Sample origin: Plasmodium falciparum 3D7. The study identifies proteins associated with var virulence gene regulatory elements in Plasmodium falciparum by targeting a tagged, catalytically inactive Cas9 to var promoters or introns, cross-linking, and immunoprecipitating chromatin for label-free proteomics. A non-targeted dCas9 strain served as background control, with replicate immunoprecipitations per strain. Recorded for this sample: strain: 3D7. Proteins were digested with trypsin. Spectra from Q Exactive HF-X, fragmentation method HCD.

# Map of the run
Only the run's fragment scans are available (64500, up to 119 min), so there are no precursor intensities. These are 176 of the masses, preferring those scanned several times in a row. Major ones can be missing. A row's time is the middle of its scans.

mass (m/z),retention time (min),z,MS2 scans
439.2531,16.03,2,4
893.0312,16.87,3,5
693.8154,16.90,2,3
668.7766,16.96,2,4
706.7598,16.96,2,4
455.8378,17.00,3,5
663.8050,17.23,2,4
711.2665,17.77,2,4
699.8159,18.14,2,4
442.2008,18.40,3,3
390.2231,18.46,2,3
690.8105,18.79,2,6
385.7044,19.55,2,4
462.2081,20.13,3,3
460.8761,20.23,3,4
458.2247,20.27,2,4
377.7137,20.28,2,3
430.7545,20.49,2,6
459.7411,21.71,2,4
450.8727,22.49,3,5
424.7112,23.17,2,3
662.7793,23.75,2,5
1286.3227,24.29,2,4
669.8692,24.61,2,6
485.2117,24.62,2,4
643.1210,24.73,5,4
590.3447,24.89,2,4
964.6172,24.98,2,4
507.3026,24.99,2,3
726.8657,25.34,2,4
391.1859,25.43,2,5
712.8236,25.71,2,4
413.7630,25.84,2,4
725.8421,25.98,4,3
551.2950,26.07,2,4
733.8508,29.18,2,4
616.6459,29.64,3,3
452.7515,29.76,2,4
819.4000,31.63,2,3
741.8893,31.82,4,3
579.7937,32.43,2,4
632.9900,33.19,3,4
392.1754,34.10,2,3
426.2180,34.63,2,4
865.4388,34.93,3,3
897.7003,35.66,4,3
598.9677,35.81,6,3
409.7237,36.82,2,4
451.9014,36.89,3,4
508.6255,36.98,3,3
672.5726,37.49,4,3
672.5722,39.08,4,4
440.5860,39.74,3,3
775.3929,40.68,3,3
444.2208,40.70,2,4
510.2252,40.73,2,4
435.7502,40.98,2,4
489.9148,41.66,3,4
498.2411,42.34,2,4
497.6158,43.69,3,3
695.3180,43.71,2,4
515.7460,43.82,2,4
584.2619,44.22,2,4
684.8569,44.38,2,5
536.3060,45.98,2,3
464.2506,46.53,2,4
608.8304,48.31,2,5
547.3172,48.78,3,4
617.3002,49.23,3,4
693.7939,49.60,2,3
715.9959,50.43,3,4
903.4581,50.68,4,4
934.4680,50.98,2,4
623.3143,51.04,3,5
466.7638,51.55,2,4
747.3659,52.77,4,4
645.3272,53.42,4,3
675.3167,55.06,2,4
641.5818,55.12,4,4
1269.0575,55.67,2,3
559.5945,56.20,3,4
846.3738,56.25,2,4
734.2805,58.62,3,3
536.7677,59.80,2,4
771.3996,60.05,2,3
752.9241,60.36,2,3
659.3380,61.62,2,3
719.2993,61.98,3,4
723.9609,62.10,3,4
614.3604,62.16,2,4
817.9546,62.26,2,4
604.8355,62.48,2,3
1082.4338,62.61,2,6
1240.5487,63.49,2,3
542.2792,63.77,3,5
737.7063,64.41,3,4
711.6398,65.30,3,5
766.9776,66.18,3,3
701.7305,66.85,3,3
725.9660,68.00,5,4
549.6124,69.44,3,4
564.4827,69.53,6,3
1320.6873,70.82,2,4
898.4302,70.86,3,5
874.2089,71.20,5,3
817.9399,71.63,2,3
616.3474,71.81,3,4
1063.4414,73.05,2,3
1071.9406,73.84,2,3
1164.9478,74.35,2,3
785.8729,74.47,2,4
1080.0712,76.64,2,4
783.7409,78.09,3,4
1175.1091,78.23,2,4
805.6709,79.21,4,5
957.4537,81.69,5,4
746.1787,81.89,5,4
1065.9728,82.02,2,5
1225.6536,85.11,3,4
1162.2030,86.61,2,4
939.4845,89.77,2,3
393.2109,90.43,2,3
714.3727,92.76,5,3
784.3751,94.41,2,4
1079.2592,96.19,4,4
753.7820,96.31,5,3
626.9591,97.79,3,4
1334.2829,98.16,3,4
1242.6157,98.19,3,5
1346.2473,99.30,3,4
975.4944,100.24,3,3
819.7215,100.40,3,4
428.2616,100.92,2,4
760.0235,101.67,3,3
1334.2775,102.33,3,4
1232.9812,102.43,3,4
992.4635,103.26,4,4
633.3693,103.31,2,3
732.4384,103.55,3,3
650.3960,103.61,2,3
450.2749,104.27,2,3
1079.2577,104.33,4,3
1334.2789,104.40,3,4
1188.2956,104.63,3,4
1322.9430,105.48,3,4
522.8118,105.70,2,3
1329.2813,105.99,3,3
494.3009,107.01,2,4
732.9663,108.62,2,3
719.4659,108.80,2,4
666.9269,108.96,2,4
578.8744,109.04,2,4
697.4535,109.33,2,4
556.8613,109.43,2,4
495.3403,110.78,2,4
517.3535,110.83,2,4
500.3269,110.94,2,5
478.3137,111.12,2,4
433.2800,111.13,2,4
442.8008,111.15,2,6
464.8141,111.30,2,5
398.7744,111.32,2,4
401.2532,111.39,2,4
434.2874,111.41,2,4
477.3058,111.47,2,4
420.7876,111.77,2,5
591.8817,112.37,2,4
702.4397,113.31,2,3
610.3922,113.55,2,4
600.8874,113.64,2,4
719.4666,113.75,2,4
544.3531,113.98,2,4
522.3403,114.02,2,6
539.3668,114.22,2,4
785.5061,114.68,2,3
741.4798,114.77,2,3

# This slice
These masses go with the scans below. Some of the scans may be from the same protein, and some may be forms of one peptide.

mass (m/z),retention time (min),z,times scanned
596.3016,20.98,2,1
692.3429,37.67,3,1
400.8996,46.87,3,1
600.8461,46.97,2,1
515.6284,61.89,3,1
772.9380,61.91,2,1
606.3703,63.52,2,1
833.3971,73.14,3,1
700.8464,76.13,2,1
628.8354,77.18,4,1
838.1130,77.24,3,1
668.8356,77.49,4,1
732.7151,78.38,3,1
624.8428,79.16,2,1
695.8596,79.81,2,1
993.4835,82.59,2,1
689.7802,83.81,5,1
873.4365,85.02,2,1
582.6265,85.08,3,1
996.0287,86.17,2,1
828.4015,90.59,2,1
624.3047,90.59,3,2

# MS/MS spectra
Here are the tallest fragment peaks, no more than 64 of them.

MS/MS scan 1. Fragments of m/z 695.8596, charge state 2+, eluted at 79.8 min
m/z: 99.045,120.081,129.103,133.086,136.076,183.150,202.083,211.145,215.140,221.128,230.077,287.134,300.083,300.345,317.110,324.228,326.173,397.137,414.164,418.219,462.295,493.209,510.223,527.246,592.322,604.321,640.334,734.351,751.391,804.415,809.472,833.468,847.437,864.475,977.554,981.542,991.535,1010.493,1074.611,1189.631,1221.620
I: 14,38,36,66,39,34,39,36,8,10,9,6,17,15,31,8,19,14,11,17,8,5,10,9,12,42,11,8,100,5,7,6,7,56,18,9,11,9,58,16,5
Fragment ions: 418.219 (y3) | 604.321 (y5) | 751.391 (y6) | 864.475 (y7) | 977.554 (y8) | 1074.611 (y9) | 1189.631 (y10) | 202.083 (b2) | 317.110 (b3) | 414.164 (b4) | 527.246 (b5) | 640.334 (b6) | 300.083 (b3-17) | 397.137 (b4-17) | 510.223 (b5-17) | 183.150 (internal PL-28) | 211.145 (internal PL) | 230.077 (internal ND) | 324.228 (internal PLI) | 326.173 (internal DPL) | 120.081 (F immonium)
Proposed sequence: SNDPLIFSVGWR - 0.99
Source protein: Small ribosomal subunit assembling AARP2 protein (PF3D7_0106700, Q8I275)

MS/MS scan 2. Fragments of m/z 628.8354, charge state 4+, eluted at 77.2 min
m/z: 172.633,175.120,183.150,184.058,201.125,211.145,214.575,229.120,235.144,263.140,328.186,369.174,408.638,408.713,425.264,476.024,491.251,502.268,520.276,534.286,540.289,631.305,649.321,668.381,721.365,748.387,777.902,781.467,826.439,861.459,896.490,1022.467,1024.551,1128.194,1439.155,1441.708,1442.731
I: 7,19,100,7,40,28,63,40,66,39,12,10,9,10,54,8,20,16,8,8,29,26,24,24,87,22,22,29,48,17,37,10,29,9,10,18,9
Fragment ions: 175.120 (y1) | 425.264 (y3) | 540.289 (y4) | 668.381 (y5) | 781.467 (y6) | 896.490 (y7) | 1024.551 (y8) | 1441.708 (y12) | 721.365 (y12^2) | 777.902 (y13^2) | 826.439 (y14^2) | 263.140 (b2) | 491.251 (b4) | 748.387 (b7) | 861.459 (b8) | 235.144 (a2) | 183.150 (internal LP-28) | 201.125 (internal VT) | 211.145 (internal LP) | 229.120 (internal VE) | 328.186 (internal VVE)
Proposed sequence: YVVEVTGLPISGSWQDLKDHLR - 0.99
Source protein: Serine/arginine-rich splicing factor 1 (PF3D7_0517300, Q8I3T5)

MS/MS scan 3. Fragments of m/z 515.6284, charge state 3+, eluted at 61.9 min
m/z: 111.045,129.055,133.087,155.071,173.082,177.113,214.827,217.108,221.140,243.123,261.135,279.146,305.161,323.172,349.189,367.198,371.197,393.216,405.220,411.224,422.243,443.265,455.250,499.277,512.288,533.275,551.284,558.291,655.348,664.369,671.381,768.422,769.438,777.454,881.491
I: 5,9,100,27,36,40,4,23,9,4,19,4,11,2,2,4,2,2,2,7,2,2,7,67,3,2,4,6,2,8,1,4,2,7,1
Fragment ions: 422.243 (y3) | 551.284 (y4) | 664.369 (y5) | 777.454 (y6) | 443.265 (b4) | 558.291 (b5) | 655.348 (b6) | 768.422 (b7) | 405.220 (y3-17) | 533.275 (y4-18)
Proposed sequence: SKNIDPLLLEQFK - 0.90
Source protein: 40S ribosomal protein S8 (PF3D7_1408600, Q8IM10)

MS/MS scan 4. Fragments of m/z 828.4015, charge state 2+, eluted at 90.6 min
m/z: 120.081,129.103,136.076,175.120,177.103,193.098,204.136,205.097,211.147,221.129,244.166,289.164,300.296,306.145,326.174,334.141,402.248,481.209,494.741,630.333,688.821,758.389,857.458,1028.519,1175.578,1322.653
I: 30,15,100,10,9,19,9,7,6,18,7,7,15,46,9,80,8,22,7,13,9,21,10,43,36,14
Fragment ions: 175.120 (y1) | 289.164 (y2) | 402.248 (y3) | 630.333 (y5) | 758.389 (y6) | 857.458 (y7) | 1028.519 (y9) | 1175.578 (y10) | 1322.653 (y11) | 334.141 (b3) | 481.209 (b4) | 306.145 (a3) | 177.103 (internal FG-28) | 205.097 (internal FG) | 120.081 (F immonium) | 136.076 (Y immonium)
Proposed sequence: [+42.0106]-AGYFFGNVQNNLNR - 0.99
Source protein: RING zinc finger protein, putative (PF3D7_0415800, Q8I1S9)

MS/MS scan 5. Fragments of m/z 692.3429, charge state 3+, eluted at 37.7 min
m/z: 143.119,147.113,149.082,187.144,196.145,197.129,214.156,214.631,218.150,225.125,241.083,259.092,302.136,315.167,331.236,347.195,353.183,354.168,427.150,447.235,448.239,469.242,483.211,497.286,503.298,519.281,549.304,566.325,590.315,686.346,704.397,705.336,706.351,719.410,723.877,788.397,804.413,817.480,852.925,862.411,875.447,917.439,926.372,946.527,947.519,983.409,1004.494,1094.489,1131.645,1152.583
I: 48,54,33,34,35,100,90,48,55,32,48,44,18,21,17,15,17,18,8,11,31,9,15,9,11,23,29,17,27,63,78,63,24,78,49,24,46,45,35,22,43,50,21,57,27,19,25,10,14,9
Fragment ions: 147.113 (y1) | 218.150 (y2) | 331.236 (y3) | 704.397 (y7) | 817.480 (y8) | 946.527 (y9) | 1131.645 (y11) | 566.325 (y11^2) | 723.877 (y14^2) | 788.397 (y15^2) | 852.925 (y16^2) | 917.439 (y17^2) | 225.125 (b2-17) | 353.183 (b3-18) | 354.168 (b3-17) | 483.211 (b4-17) | 926.372 (b8-18) | 983.409 (b9-18) | 214.156 (a2) | 686.346 (parent-18^3) | 241.083 (internal EE-18) | 259.092 (internal EE) | 315.167 (internal EGK)
Proposed sequence: QIEEEGEEGKELGSQTIAK - 0.99
Source protein: Tetratricopeptide repeat protein, putative (PF3D7_1205600, Q8I5Y9)

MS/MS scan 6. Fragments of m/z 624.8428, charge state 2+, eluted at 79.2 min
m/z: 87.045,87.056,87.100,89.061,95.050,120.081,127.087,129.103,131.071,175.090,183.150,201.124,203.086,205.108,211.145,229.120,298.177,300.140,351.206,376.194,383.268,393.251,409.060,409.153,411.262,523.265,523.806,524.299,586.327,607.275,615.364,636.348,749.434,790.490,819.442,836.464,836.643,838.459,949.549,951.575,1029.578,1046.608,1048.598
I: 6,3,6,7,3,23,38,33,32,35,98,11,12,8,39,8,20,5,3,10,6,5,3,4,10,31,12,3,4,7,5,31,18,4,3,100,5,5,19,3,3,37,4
Fragment ions: 376.194 (y3) | 523.265 (y4) | 636.348 (y5) | 749.434 (y6) | 836.464 (y7) | 949.549 (y8) | 1046.608 (y9) | 523.806 (y9^2) | 203.086 (b2) | 300.140 (b3) | 819.442 (y7-17) | 1029.578 (y9-17) | 175.090 (a2) | 183.150 (internal PI-28) | 201.124 (internal IS) | 211.145 (internal PI) | 298.177 (internal PIS) | 411.262 (internal PISL) | 87.056 (N immonium) | 120.081 (F immonium)
Proposed sequence: AMPISLLFSNR - 0.99
Source protein: U5 small nuclear ribonucleoprotein component, putative (PF3D7_1003800, Q8IJZ9)

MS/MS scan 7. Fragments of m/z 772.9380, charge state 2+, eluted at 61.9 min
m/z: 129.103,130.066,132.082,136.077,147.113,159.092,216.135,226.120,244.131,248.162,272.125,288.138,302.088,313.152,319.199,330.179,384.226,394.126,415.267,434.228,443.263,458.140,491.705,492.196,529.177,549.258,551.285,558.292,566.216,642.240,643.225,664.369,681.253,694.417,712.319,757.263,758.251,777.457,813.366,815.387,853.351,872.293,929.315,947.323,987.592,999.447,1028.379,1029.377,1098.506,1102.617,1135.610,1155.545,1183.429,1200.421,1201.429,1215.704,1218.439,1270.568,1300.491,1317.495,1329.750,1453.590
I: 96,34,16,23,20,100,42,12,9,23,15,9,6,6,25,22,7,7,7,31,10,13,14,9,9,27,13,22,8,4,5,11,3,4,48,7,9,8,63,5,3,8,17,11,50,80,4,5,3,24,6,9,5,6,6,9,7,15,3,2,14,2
Same neutral mass as scan 3, in a different charge state and at about the same time. Shared peaks include scan 3's b4, b5, y4, y5 and y6.
Fragment ions: 147.113 (y1) | 551.285 (y4) | 664.369 (y5) | 777.457 (y6) | 987.592 (y8) | 1102.617 (y9) | 1215.704 (y10) | 1329.750 (y11) | 216.135 (b2) | 330.179 (b3) | 443.263 (b4) | 558.292 (b5) | 129.103 (y1-18) | 313.152 (b3-17) | 415.267 (a4) | 694.417 (internal PLLLEQ)
Proposed sequence: SKNIDPLLLEQFK - 0.99
Source protein: 40S ribosomal protein S8 (PF3D7_1408600, Q8IM10)

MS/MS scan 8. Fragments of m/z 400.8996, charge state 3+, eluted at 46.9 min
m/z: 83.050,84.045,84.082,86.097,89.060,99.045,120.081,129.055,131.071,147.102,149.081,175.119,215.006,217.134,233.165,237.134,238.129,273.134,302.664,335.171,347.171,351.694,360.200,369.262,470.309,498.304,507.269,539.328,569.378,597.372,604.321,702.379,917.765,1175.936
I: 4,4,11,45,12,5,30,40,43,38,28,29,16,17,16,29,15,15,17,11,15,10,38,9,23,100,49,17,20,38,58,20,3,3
Fragment ions: 175.119 (y1) | 360.200 (y3) | 507.269 (y4) | 604.321 (y5) | 302.664 (y5^2) | 369.262 (b3) | 498.304 (b4) | 597.372 (b5) | 470.309 (a4) | 569.378 (a5) | 84.045 (E-18 immonium) | 86.097 (L/I immonium) | 120.081 (F immonium)
Proposed sequence: LRVEVPFNAR - 0.99
Source protein: Serine/arginine-rich splicing factor 1 (PF3D7_0517300, Q8I3T5)

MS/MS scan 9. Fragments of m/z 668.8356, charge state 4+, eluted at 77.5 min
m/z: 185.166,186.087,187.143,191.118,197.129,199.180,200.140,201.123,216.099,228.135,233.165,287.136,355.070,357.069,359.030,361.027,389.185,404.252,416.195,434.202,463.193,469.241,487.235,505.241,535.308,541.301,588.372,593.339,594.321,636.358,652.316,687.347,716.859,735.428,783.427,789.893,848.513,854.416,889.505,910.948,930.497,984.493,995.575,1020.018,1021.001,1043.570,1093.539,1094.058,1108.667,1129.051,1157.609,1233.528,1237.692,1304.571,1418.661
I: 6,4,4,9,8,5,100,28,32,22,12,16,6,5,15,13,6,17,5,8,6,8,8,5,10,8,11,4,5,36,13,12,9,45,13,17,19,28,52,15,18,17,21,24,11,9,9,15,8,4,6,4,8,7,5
Fragment ions: 404.252 (y3) | 588.372 (y5) | 594.321 (y11^2) | 789.893 (y14^2) | 854.416 (y15^2) | 910.948 (y16^2) | 984.493 (y17^2) | 1020.018 (y18^2) | 1093.539 (y19^2) | 1129.051 (y20^2) | 201.123 (b2) | 469.241 (b6-18) | 687.347 (b8-18) | 216.099 (internal SGA) | 287.136 (internal SGAA)
Proposed sequence: TVSGAAFAFIEFEDARDAADAIKEK - 0.90
Source protein: Serine/arginine-rich splicing factor 1 (PF3D7_0517300, Q8I3T5)
Probable co-eluting peptide: NLPVSEKEIFIVTSSLTK, 3+, precursor 669.05. Ions: 228.135 (b2) | 535.308 (y5) | 636.358 (y6) | 735.428 (y7) | 848.513 (y8) | 995.575 (y9) | 1108.667 (y10)

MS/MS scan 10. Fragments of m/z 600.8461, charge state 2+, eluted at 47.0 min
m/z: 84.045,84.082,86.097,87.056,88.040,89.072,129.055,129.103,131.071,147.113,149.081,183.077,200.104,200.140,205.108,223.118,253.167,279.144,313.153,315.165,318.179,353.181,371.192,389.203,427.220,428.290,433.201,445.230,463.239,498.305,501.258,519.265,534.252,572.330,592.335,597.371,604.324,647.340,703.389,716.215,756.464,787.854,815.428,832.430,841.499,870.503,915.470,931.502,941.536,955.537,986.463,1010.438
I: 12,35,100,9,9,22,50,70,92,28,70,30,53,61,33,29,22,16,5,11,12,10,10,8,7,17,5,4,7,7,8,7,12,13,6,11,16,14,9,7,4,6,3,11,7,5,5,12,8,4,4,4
Same neutral mass as scan 8, in a different charge state and at about the same time. Shared peaks include scan 8's b4, b5 and y5.
Fragment ions: 604.324 (y5) | 703.389 (y6) | 832.430 (y7) | 931.502 (y8) | 498.305 (b4) | 597.371 (b5) | 841.499 (b7) | 955.537 (b8) | 253.167 (b2-17) | 592.335 (parent-17^2) | 84.045 (E-18 immonium) | 86.097 (L/I immonium) | 87.056 (N immonium)
Proposed sequence: LRVEVPFNAR - 0.99
Source protein: Serine/arginine-rich splicing factor 1 (PF3D7_0517300, Q8I3T5)

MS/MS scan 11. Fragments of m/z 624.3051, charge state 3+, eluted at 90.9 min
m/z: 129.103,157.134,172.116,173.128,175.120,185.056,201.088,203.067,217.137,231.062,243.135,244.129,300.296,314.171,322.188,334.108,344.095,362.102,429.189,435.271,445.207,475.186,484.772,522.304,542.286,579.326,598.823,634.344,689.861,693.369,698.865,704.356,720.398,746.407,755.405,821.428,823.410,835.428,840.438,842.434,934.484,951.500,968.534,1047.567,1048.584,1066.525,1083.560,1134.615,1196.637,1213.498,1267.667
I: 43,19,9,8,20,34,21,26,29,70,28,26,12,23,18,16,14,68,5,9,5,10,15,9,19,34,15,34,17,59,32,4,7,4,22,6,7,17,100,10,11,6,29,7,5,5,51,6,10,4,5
Fragment ions: 175.120 (y1) | 322.188 (y2) | 435.271 (y3) | 522.304 (y4) | 579.326 (y5) | 693.369 (y6) | 840.438 (y7) | 968.534 (y8) | 484.772 (y8^2) | 1083.560 (y9) | 542.286 (y9^2) | 1196.637 (y10) | 598.823 (y10^2) | 634.344 (y11^2) | 698.865 (y12^2) | 755.405 (y13^2) | 231.062 (b2) | 362.102 (b3) | 475.186 (b4) | 823.410 (y7-17) | 951.500 (y8-17) | 1066.525 (y9-17) | 689.861 (y12-18^2) | 746.407 (y13-18^2) | 344.095 (b3-18) | 203.067 (a2) | 334.108 (a3) | 201.088 (internal EA) | 243.135 (internal LE) | 244.129 (internal DK) | 314.171 (internal LEA)
Proposed sequence: DDMLEAIDKFNGSIFR - 0.99
Source protein: Serine/arginine-rich splicing factor 1 (PF3D7_0517300, Q8I3T5)

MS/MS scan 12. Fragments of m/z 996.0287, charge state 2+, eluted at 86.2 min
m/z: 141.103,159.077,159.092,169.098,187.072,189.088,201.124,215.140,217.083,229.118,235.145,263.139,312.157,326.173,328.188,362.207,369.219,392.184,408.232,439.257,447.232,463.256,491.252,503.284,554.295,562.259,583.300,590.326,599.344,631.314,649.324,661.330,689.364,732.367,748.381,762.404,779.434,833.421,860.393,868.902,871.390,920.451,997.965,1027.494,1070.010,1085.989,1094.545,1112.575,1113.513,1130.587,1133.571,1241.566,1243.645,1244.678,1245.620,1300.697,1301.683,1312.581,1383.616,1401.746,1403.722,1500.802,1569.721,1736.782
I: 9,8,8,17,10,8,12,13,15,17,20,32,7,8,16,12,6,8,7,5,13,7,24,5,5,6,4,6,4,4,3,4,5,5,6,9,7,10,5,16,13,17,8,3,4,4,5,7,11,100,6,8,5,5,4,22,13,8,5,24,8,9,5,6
Relative to scan 2, this peptide measures about 521.27 Da lighter. Recurring here: that scan's b2, b4 and b7. Shifted by that mass: scan 2's y8 to 503.284 (y4 here), y12 to 920.451 (y8 here).
Fragment ions: 503.284 (y4) | 689.364 (y5) | 833.421 (y7) | 920.451 (y8) | 1130.587 (y10) | 1300.697 (y12) | 1401.746 (y13) | 1500.802 (y14) | 263.139 (b2) | 362.207 (b3) | 491.252 (b4) | 590.326 (b5) | 748.381 (b7) | 1112.575 (y10-18) | 235.145 (a2) | 463.256 (a4) | 159.077 (internal TG) | 201.124 (internal VT) | 229.118 (internal VE) | 328.188 (internal VVE) | 159.092 (W immonium)
Proposed sequence: YVVEVTGLPISGSWQDLK - 0.99
Source protein: Serine/arginine-rich splicing factor 1 (PF3D7_0517300, Q8I3T5)

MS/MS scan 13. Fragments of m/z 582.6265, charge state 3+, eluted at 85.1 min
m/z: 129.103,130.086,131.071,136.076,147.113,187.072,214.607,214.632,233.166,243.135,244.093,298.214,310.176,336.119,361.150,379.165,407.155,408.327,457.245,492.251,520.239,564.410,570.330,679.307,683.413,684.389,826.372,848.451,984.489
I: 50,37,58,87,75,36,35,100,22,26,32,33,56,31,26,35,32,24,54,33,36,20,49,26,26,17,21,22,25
Fragment ions: 147.113 (y1) | 310.176 (y2) | 457.245 (y3) | 570.330 (y4) | 683.413 (y5) | 187.072 (b2) | 244.093 (b3) | 407.155 (b4) | 520.239 (b5) | 129.103 (y1-18) | 130.086 (y1-17) | 243.135 (internal IE) | 336.119 (internal DGY) | 136.076 (Y immonium)
Proposed sequence: ADGYIIEGDELLFYK - 0.99
Source protein: 40S ribosomal protein S8 (PF3D7_1408600, Q8IM10)

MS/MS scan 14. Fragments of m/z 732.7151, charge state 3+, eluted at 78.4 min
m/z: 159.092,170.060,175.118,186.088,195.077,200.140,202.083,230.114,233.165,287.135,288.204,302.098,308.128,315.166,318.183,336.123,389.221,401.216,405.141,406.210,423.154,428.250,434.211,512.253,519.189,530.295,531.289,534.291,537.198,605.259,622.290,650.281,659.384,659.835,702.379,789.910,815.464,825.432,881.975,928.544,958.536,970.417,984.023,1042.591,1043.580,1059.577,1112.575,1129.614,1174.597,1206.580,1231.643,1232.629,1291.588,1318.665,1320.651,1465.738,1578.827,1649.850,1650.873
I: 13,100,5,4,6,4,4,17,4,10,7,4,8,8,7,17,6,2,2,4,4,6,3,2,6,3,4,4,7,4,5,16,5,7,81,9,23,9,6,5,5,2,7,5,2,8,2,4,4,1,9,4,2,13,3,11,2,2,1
Fragment ions: 175.118 (y1) | 288.204 (y2) | 531.289 (y4) | 659.384 (y5) | 958.536 (y8) | 1059.577 (y9) | 530.295 (y9^2) | 1174.597 (y10) | 1231.643 (y11) | 1318.665 (y12) | 659.835 (y12^2) | 1465.738 (y13) | 1578.827 (y14) | 789.910 (y14^2) | 1649.850 (y15) | 825.432 (y15^2) | 881.975 (y16^2) | 984.023 (y18^2) | 230.114 (b2) | 287.135 (b3) | 434.211 (b4) | 406.210 (a4) | 318.183 (internal GFL) | 389.221 (internal GFLA) | 428.250 (internal GEIK)
Proposed sequence: TQGFLALFSGDTGEIKNEIR - 0.99
Source protein: RuvB-like helicase (PF3D7_1362200, Q8ID85)

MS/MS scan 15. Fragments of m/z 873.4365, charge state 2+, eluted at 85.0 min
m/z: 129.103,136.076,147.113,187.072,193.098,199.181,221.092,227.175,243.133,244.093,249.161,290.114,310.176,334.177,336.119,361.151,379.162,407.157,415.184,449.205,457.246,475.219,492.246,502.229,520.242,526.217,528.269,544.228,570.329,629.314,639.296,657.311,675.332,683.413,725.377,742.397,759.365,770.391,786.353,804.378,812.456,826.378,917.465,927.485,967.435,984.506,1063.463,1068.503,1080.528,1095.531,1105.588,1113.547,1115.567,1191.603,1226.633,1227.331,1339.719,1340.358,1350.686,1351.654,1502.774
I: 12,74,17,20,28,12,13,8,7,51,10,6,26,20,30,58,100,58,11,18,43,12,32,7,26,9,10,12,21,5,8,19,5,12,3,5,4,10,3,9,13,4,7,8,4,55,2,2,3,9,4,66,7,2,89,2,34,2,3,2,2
Same neutral mass as scan 13, at another charge and at about the same time. The peaks in common include scan 13's b3, b4, b5, y1, y2, y3, y4 and y5.
Fragment ions: 147.113 (y1) | 310.176 (y2) | 457.246 (y3) | 570.329 (y4) | 683.413 (y5) | 812.456 (y6) | 927.485 (y7) | 984.506 (y8) | 1113.547 (y9) | 1226.633 (y10) | 1339.719 (y11) | 1502.774 (y12) | 187.072 (b2) | 244.093 (b3) | 407.157 (b4) | 520.242 (b5) | 1063.463 (b10) | 129.103 (y1-18) | 1095.531 (y9-18) | 502.229 (b5-18) | 379.162 (a4) | 492.246 (a5) | 193.098 (internal GY-28) | 199.181 (internal II-28) | 221.092 (internal GY) | 227.175 (internal II) | 243.133 (internal IE) | 334.177 (internal GYI) | 336.119 (internal DGY) | 415.184 (internal IEGD) | 449.205 (internal DGYI) | 136.076 (Y immonium)
Proposed sequence: ADGYIIEGDELLFYK - 0.99
Source protein: 40S ribosomal protein S8 (PF3D7_1408600, Q8IM10)

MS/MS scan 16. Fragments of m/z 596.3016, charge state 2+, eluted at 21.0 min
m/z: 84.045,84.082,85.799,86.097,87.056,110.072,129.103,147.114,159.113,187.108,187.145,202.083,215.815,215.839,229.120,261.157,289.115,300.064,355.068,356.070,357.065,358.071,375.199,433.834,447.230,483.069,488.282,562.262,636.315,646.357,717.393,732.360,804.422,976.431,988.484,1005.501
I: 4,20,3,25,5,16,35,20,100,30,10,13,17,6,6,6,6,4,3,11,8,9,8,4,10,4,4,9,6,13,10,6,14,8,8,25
Fragment ions: 147.114 (y1) | 261.157 (y2) | 375.199 (y3) | 488.282 (y4) | 646.357 (y6) | 717.393 (y7) | 804.422 (y8) | 1005.501 (y10) | 187.108 (b2) | 129.103 (y1-18) | 988.484 (y10-17) | 159.113 (a2) | 202.083 (internal SN) | 289.115 (internal SNS) | 84.082 (K-17 immonium) | 86.097 (L/I immonium) | 87.056 (N immonium)
Proposed sequence: SVSNSAGTLNNK - 0.99
Source protein: Transcription initiation factor IIF subunit beta, putative (PF3D7_1144600, Q8IHS1)

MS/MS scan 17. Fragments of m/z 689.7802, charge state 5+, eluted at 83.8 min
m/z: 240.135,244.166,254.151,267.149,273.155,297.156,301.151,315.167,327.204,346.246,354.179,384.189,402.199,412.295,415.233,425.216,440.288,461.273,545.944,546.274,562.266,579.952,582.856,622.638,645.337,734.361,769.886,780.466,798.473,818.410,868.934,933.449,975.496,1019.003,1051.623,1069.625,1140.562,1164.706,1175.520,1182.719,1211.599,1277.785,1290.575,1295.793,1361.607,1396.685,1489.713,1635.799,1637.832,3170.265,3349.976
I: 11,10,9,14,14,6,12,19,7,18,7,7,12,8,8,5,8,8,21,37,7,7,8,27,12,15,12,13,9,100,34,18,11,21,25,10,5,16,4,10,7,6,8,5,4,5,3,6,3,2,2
Fragment ions: no ion series assigned
Proposed sequence: no reliable match

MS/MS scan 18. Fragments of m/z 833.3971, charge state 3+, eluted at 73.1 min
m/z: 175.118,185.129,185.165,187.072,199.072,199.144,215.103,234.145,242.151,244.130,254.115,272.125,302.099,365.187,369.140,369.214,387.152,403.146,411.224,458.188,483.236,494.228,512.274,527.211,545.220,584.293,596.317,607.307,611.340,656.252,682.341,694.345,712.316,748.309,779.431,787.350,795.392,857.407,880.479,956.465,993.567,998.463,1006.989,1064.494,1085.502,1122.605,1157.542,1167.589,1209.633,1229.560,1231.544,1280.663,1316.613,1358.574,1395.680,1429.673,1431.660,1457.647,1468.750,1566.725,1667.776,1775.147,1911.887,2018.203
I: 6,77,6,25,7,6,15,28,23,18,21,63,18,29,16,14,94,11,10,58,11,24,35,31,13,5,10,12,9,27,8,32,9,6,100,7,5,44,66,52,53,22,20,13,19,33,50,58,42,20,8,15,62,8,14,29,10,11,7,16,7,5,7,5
Fragment ions: 234.145 (y2) | 365.187 (y3) | 494.228 (y4) | 607.307 (y5) | 694.345 (y6) | 857.407 (y7) | 956.465 (y8) | 1085.502 (y9) | 1229.560 (y11) | 1316.613 (y12) | 1429.673 (y13) | 1566.725 (y14) | 1667.776 (y15) | 1911.887 (y17) | 1006.989 (y18^2) | 1064.494 (y19^2) | 1157.542 (y21^2) | 185.129 (b2) | 242.151 (b3) | 998.463 (y18-17^2) | 1395.680 (b14-18) | 302.099 (internal GED) | 403.146 (internal GEDT) | 483.236 (internal PFTH) | 596.317 (internal PFTHI)
Proposed sequence: ALGEDTPFTHISGSEVYSLEMSK - 0.99
Source protein: RuvB-like helicase (PF3D7_1362200, Q8ID85)

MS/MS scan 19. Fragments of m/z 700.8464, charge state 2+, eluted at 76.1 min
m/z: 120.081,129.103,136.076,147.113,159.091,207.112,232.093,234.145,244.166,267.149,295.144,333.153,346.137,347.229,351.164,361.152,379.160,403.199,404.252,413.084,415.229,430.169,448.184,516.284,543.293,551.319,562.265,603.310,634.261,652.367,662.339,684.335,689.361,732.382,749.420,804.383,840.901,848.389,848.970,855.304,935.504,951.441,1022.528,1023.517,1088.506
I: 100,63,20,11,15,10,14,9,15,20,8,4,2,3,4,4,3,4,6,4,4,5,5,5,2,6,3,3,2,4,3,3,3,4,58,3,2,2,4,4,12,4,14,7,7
Fragment ions: 147.113 (y1) | 234.145 (y2) | 347.229 (y3) | 404.252 (y4) | 551.319 (y5) | 652.367 (y6) | 749.420 (y7) | 935.504 (y8) | 1022.528 (y9) | 232.093 (b3) | 379.160 (b4) | 129.103 (y1-18) | 361.152 (b4-18) | 448.184 (b5-18) | 634.261 (b6-18) | 351.164 (a4) | 403.199 (internal PTFG) | 516.284 (internal PTFGI) | 603.310 (internal PTFGIS) | 120.081 (F immonium) | 159.091 (W immonium)
Proposed sequence: SGSFSWPTFGISK - 0.99
Source protein: 40S ribosomal protein S8 (PF3D7_1408600, Q8IM10)

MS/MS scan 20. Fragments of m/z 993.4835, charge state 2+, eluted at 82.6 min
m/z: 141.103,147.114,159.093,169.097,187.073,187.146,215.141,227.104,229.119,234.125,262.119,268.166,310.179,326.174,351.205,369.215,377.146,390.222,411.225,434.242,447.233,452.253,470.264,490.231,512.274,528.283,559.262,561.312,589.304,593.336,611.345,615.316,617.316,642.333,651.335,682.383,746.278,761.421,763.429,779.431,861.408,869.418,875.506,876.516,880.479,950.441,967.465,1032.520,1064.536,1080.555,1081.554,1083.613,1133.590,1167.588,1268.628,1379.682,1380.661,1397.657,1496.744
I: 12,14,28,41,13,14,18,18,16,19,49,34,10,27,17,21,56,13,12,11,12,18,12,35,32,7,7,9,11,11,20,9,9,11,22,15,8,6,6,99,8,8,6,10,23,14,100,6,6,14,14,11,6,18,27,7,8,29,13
Fragment ions: 147.114 (y1) | 528.283 (y4) | 642.333 (y5) | 967.465 (y8) | 1080.555 (y9) | 1167.588 (y10) | 1268.628 (y11) | 1397.657 (y12) | 1496.744 (y13) | 262.119 (b2) | 377.146 (b3) | 490.231 (b4) | 589.304 (b5) | 950.441 (y8-17) | 1379.682 (y12-18) | 1380.661 (y12-17) | 234.125 (a2) | 1081.554 (y9 iso1)
Proposed sequence: NFDLVETSLPNNNFSFK - 0.99
Source protein: U5 small nuclear ribonucleoprotein component, putative (PF3D7_1003800, Q8IJZ9)

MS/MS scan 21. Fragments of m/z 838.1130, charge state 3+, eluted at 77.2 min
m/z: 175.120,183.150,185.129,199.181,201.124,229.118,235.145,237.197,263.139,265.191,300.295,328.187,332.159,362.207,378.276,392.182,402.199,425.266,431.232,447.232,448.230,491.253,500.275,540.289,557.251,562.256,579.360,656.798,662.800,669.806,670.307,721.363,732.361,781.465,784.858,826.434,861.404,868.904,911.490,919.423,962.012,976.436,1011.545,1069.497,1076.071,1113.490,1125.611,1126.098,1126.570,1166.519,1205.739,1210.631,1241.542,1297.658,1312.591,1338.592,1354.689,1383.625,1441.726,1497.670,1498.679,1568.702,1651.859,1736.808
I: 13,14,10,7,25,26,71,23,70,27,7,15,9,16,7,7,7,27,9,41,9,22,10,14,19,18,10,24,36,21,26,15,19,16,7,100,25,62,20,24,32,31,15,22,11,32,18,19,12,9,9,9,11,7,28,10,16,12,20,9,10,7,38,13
The same neutral mass as scan 2, in a different charge state and at about the same time. Recurring here: scan 2's b4, y1, y3, y4, y6, y12, y12^2 and y14^2.
Fragment ions: 175.120 (y1) | 425.266 (y3) | 540.289 (y4) | 781.465 (y6) | 1210.631 (y9) | 1297.658 (y10) | 1354.689 (y11) | 1441.726 (y12) | 721.363 (y12^2) | 1651.859 (y14) | 826.434 (y14^2) | 911.490 (y16^2) | 962.012 (y17^2) | 1011.545 (y18^2) | 1076.071 (y19^2) | 1125.611 (y20^2) | 263.139 (b2) | 362.207 (b3) | 491.253 (b4) | 235.145 (a2) | 201.124 (internal VT) | 229.118 (internal VE) | 328.187 (internal VVE)
Proposed sequence: YVVEVTGLPISGSWQDLKDHLR - 0.99
Source protein: Serine/arginine-rich splicing factor 1 (PF3D7_0517300, Q8I3T5)

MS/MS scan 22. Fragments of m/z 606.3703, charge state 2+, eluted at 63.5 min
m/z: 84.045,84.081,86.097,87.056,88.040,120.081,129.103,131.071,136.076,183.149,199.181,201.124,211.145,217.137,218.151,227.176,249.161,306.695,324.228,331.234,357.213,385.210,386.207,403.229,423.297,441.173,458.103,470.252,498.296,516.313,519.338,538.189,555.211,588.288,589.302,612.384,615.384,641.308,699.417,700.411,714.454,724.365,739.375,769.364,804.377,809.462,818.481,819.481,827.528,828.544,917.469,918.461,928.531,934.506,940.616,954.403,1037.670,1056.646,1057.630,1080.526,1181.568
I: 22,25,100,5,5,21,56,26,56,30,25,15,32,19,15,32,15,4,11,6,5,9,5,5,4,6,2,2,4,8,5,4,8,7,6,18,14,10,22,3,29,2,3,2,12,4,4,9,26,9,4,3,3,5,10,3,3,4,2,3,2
Fragment ions: 218.151 (y2) | 403.229 (y4) | 516.313 (y5) | 615.384 (y6) | 714.454 (y7) | 827.528 (y8) | 940.616 (y9) | 1037.670 (y10) | 519.338 (y10^2) | 385.210 (b4) | 498.296 (b5) | 129.103 (y1-18) | 201.124 (y2-17) | 386.207 (y4-17) | 357.213 (a4) | 324.228 (internal PLI) | 423.297 (internal PLIV) | 84.045 (Q-17 immonium) | 84.081 (K-17 immonium) | 86.097 (L/I immonium)
Proposed sequence: SSPLIVVIQGAK - 0.99
Source protein: Small ribosomal subunit assembling AARP2 protein (PF3D7_0106700, Q8I275)

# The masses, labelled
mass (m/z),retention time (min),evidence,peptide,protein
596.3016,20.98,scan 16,SVSNSAGTLNNK,"Transcription initiation factor IIF subunit beta, putative (Q8IHS1)"
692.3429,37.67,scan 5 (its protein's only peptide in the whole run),QIEEEGEEGKELGSQTIAK,"Tetratricopeptide repeat protein, putative (Q8I5Y9) (rests on one peptide)"
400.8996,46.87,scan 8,LRVEVPFNAR,Serine/arginine-rich splicing factor 1 (Q8I3T5)
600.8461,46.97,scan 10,LRVEVPFNAR,Serine/arginine-rich splicing factor 1 (Q8I3T5)
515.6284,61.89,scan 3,SKNIDPLLLEQFK,40S ribosomal protein S8 (Q8IM10)
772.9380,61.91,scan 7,SKNIDPLLLEQFK,40S ribosomal protein S8 (Q8IM10)
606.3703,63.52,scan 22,SSPLIVVIQGAK,Small ribosomal subunit assembling AARP2 protein (Q8I275)
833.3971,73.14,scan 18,ALGEDTPFTHISGSEVYSLEMSK,RuvB-like helicase (Q8ID85)
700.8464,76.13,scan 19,SGSFSWPTFGISK,40S ribosomal protein S8 (Q8IM10)
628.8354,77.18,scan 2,YVVEVTGLPISGSWQDLKDHLR,Serine/arginine-rich splicing factor 1 (Q8I3T5)
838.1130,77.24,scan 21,YVVEVTGLPISGSWQDLKDHLR,Serine/arginine-rich splicing factor 1 (Q8I3T5)
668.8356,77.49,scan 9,TVSGAAFAFIEFEDARDAADAIKEK,Serine/arginine-rich splicing factor 1 (Q8I3T5)
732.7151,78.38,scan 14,TQGFLALFSGDTGEIKNEIR,RuvB-like helicase (Q8ID85)
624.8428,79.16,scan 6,AMPISLLFSNR,"U5 small nuclear ribonucleoprotein component, putative (Q8IJZ9)"
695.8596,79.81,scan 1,SNDPLIFSVGWR,Small ribosomal subunit assembling AARP2 protein (Q8I275)
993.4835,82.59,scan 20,NFDLVETSLPNNNFSFK,"U5 small nuclear ribonucleoprotein component, putative (Q8IJZ9)"
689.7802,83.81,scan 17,unassigned,-
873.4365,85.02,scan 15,ADGYIIEGDELLFYK,40S ribosomal protein S8 (Q8IM10)
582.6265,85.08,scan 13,ADGYIIEGDELLFYK,40S ribosomal protein S8 (Q8IM10)
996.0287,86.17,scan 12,YVVEVTGLPISGSWQDLK,Serine/arginine-rich splicing factor 1 (Q8I3T5)
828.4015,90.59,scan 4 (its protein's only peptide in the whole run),[+42.0106]-AGYFFGNVQNNLNR,"RING zinc finger protein, putative (Q8I1S9) (rests on one peptide)"
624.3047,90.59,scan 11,DDMLEAIDKFNGSIFR,Serine/arginine-rich splicing factor 1 (Q8I3T5)

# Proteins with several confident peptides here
- Scans 1 and 22: 2 peptides of Small ribosomal subunit assembling AARP2 protein (PF3D7_0106700, Q8I275). These scans cover residues 71-82 and 1107-1118 of its 1434 residues.
- Scans 2, 8, 9, 10, 11, 12 and 21: 5 peptides of Serine/arginine-rich splicing factor 1 (PF3D7_0517300, Q8I3T5). These scans cover residues 42-66, 76-85, 111-132 and 156-171 of its 298 residues.
- Scans 3, 7, 13, 15 and 19: 3 peptides of 40S ribosomal protein S8 (PF3D7_1408600, Q8IM10). These scans cover residues 62-74, 165-177 and 195-209 of its 218 residues.
- Scans 6 and 20: 2 peptides of U5 small nuclear ribonucleoprotein component, putative (PF3D7_1003800, Q8IJZ9). These scans cover residues 137-153 and 283-293 of its 1235 residues.
- Scans 14 and 18: 2 peptides of RuvB-like helicase (PF3D7_1362200, Q8ID85). These scans cover residues 86-108 and 251-270 of its 483 residues.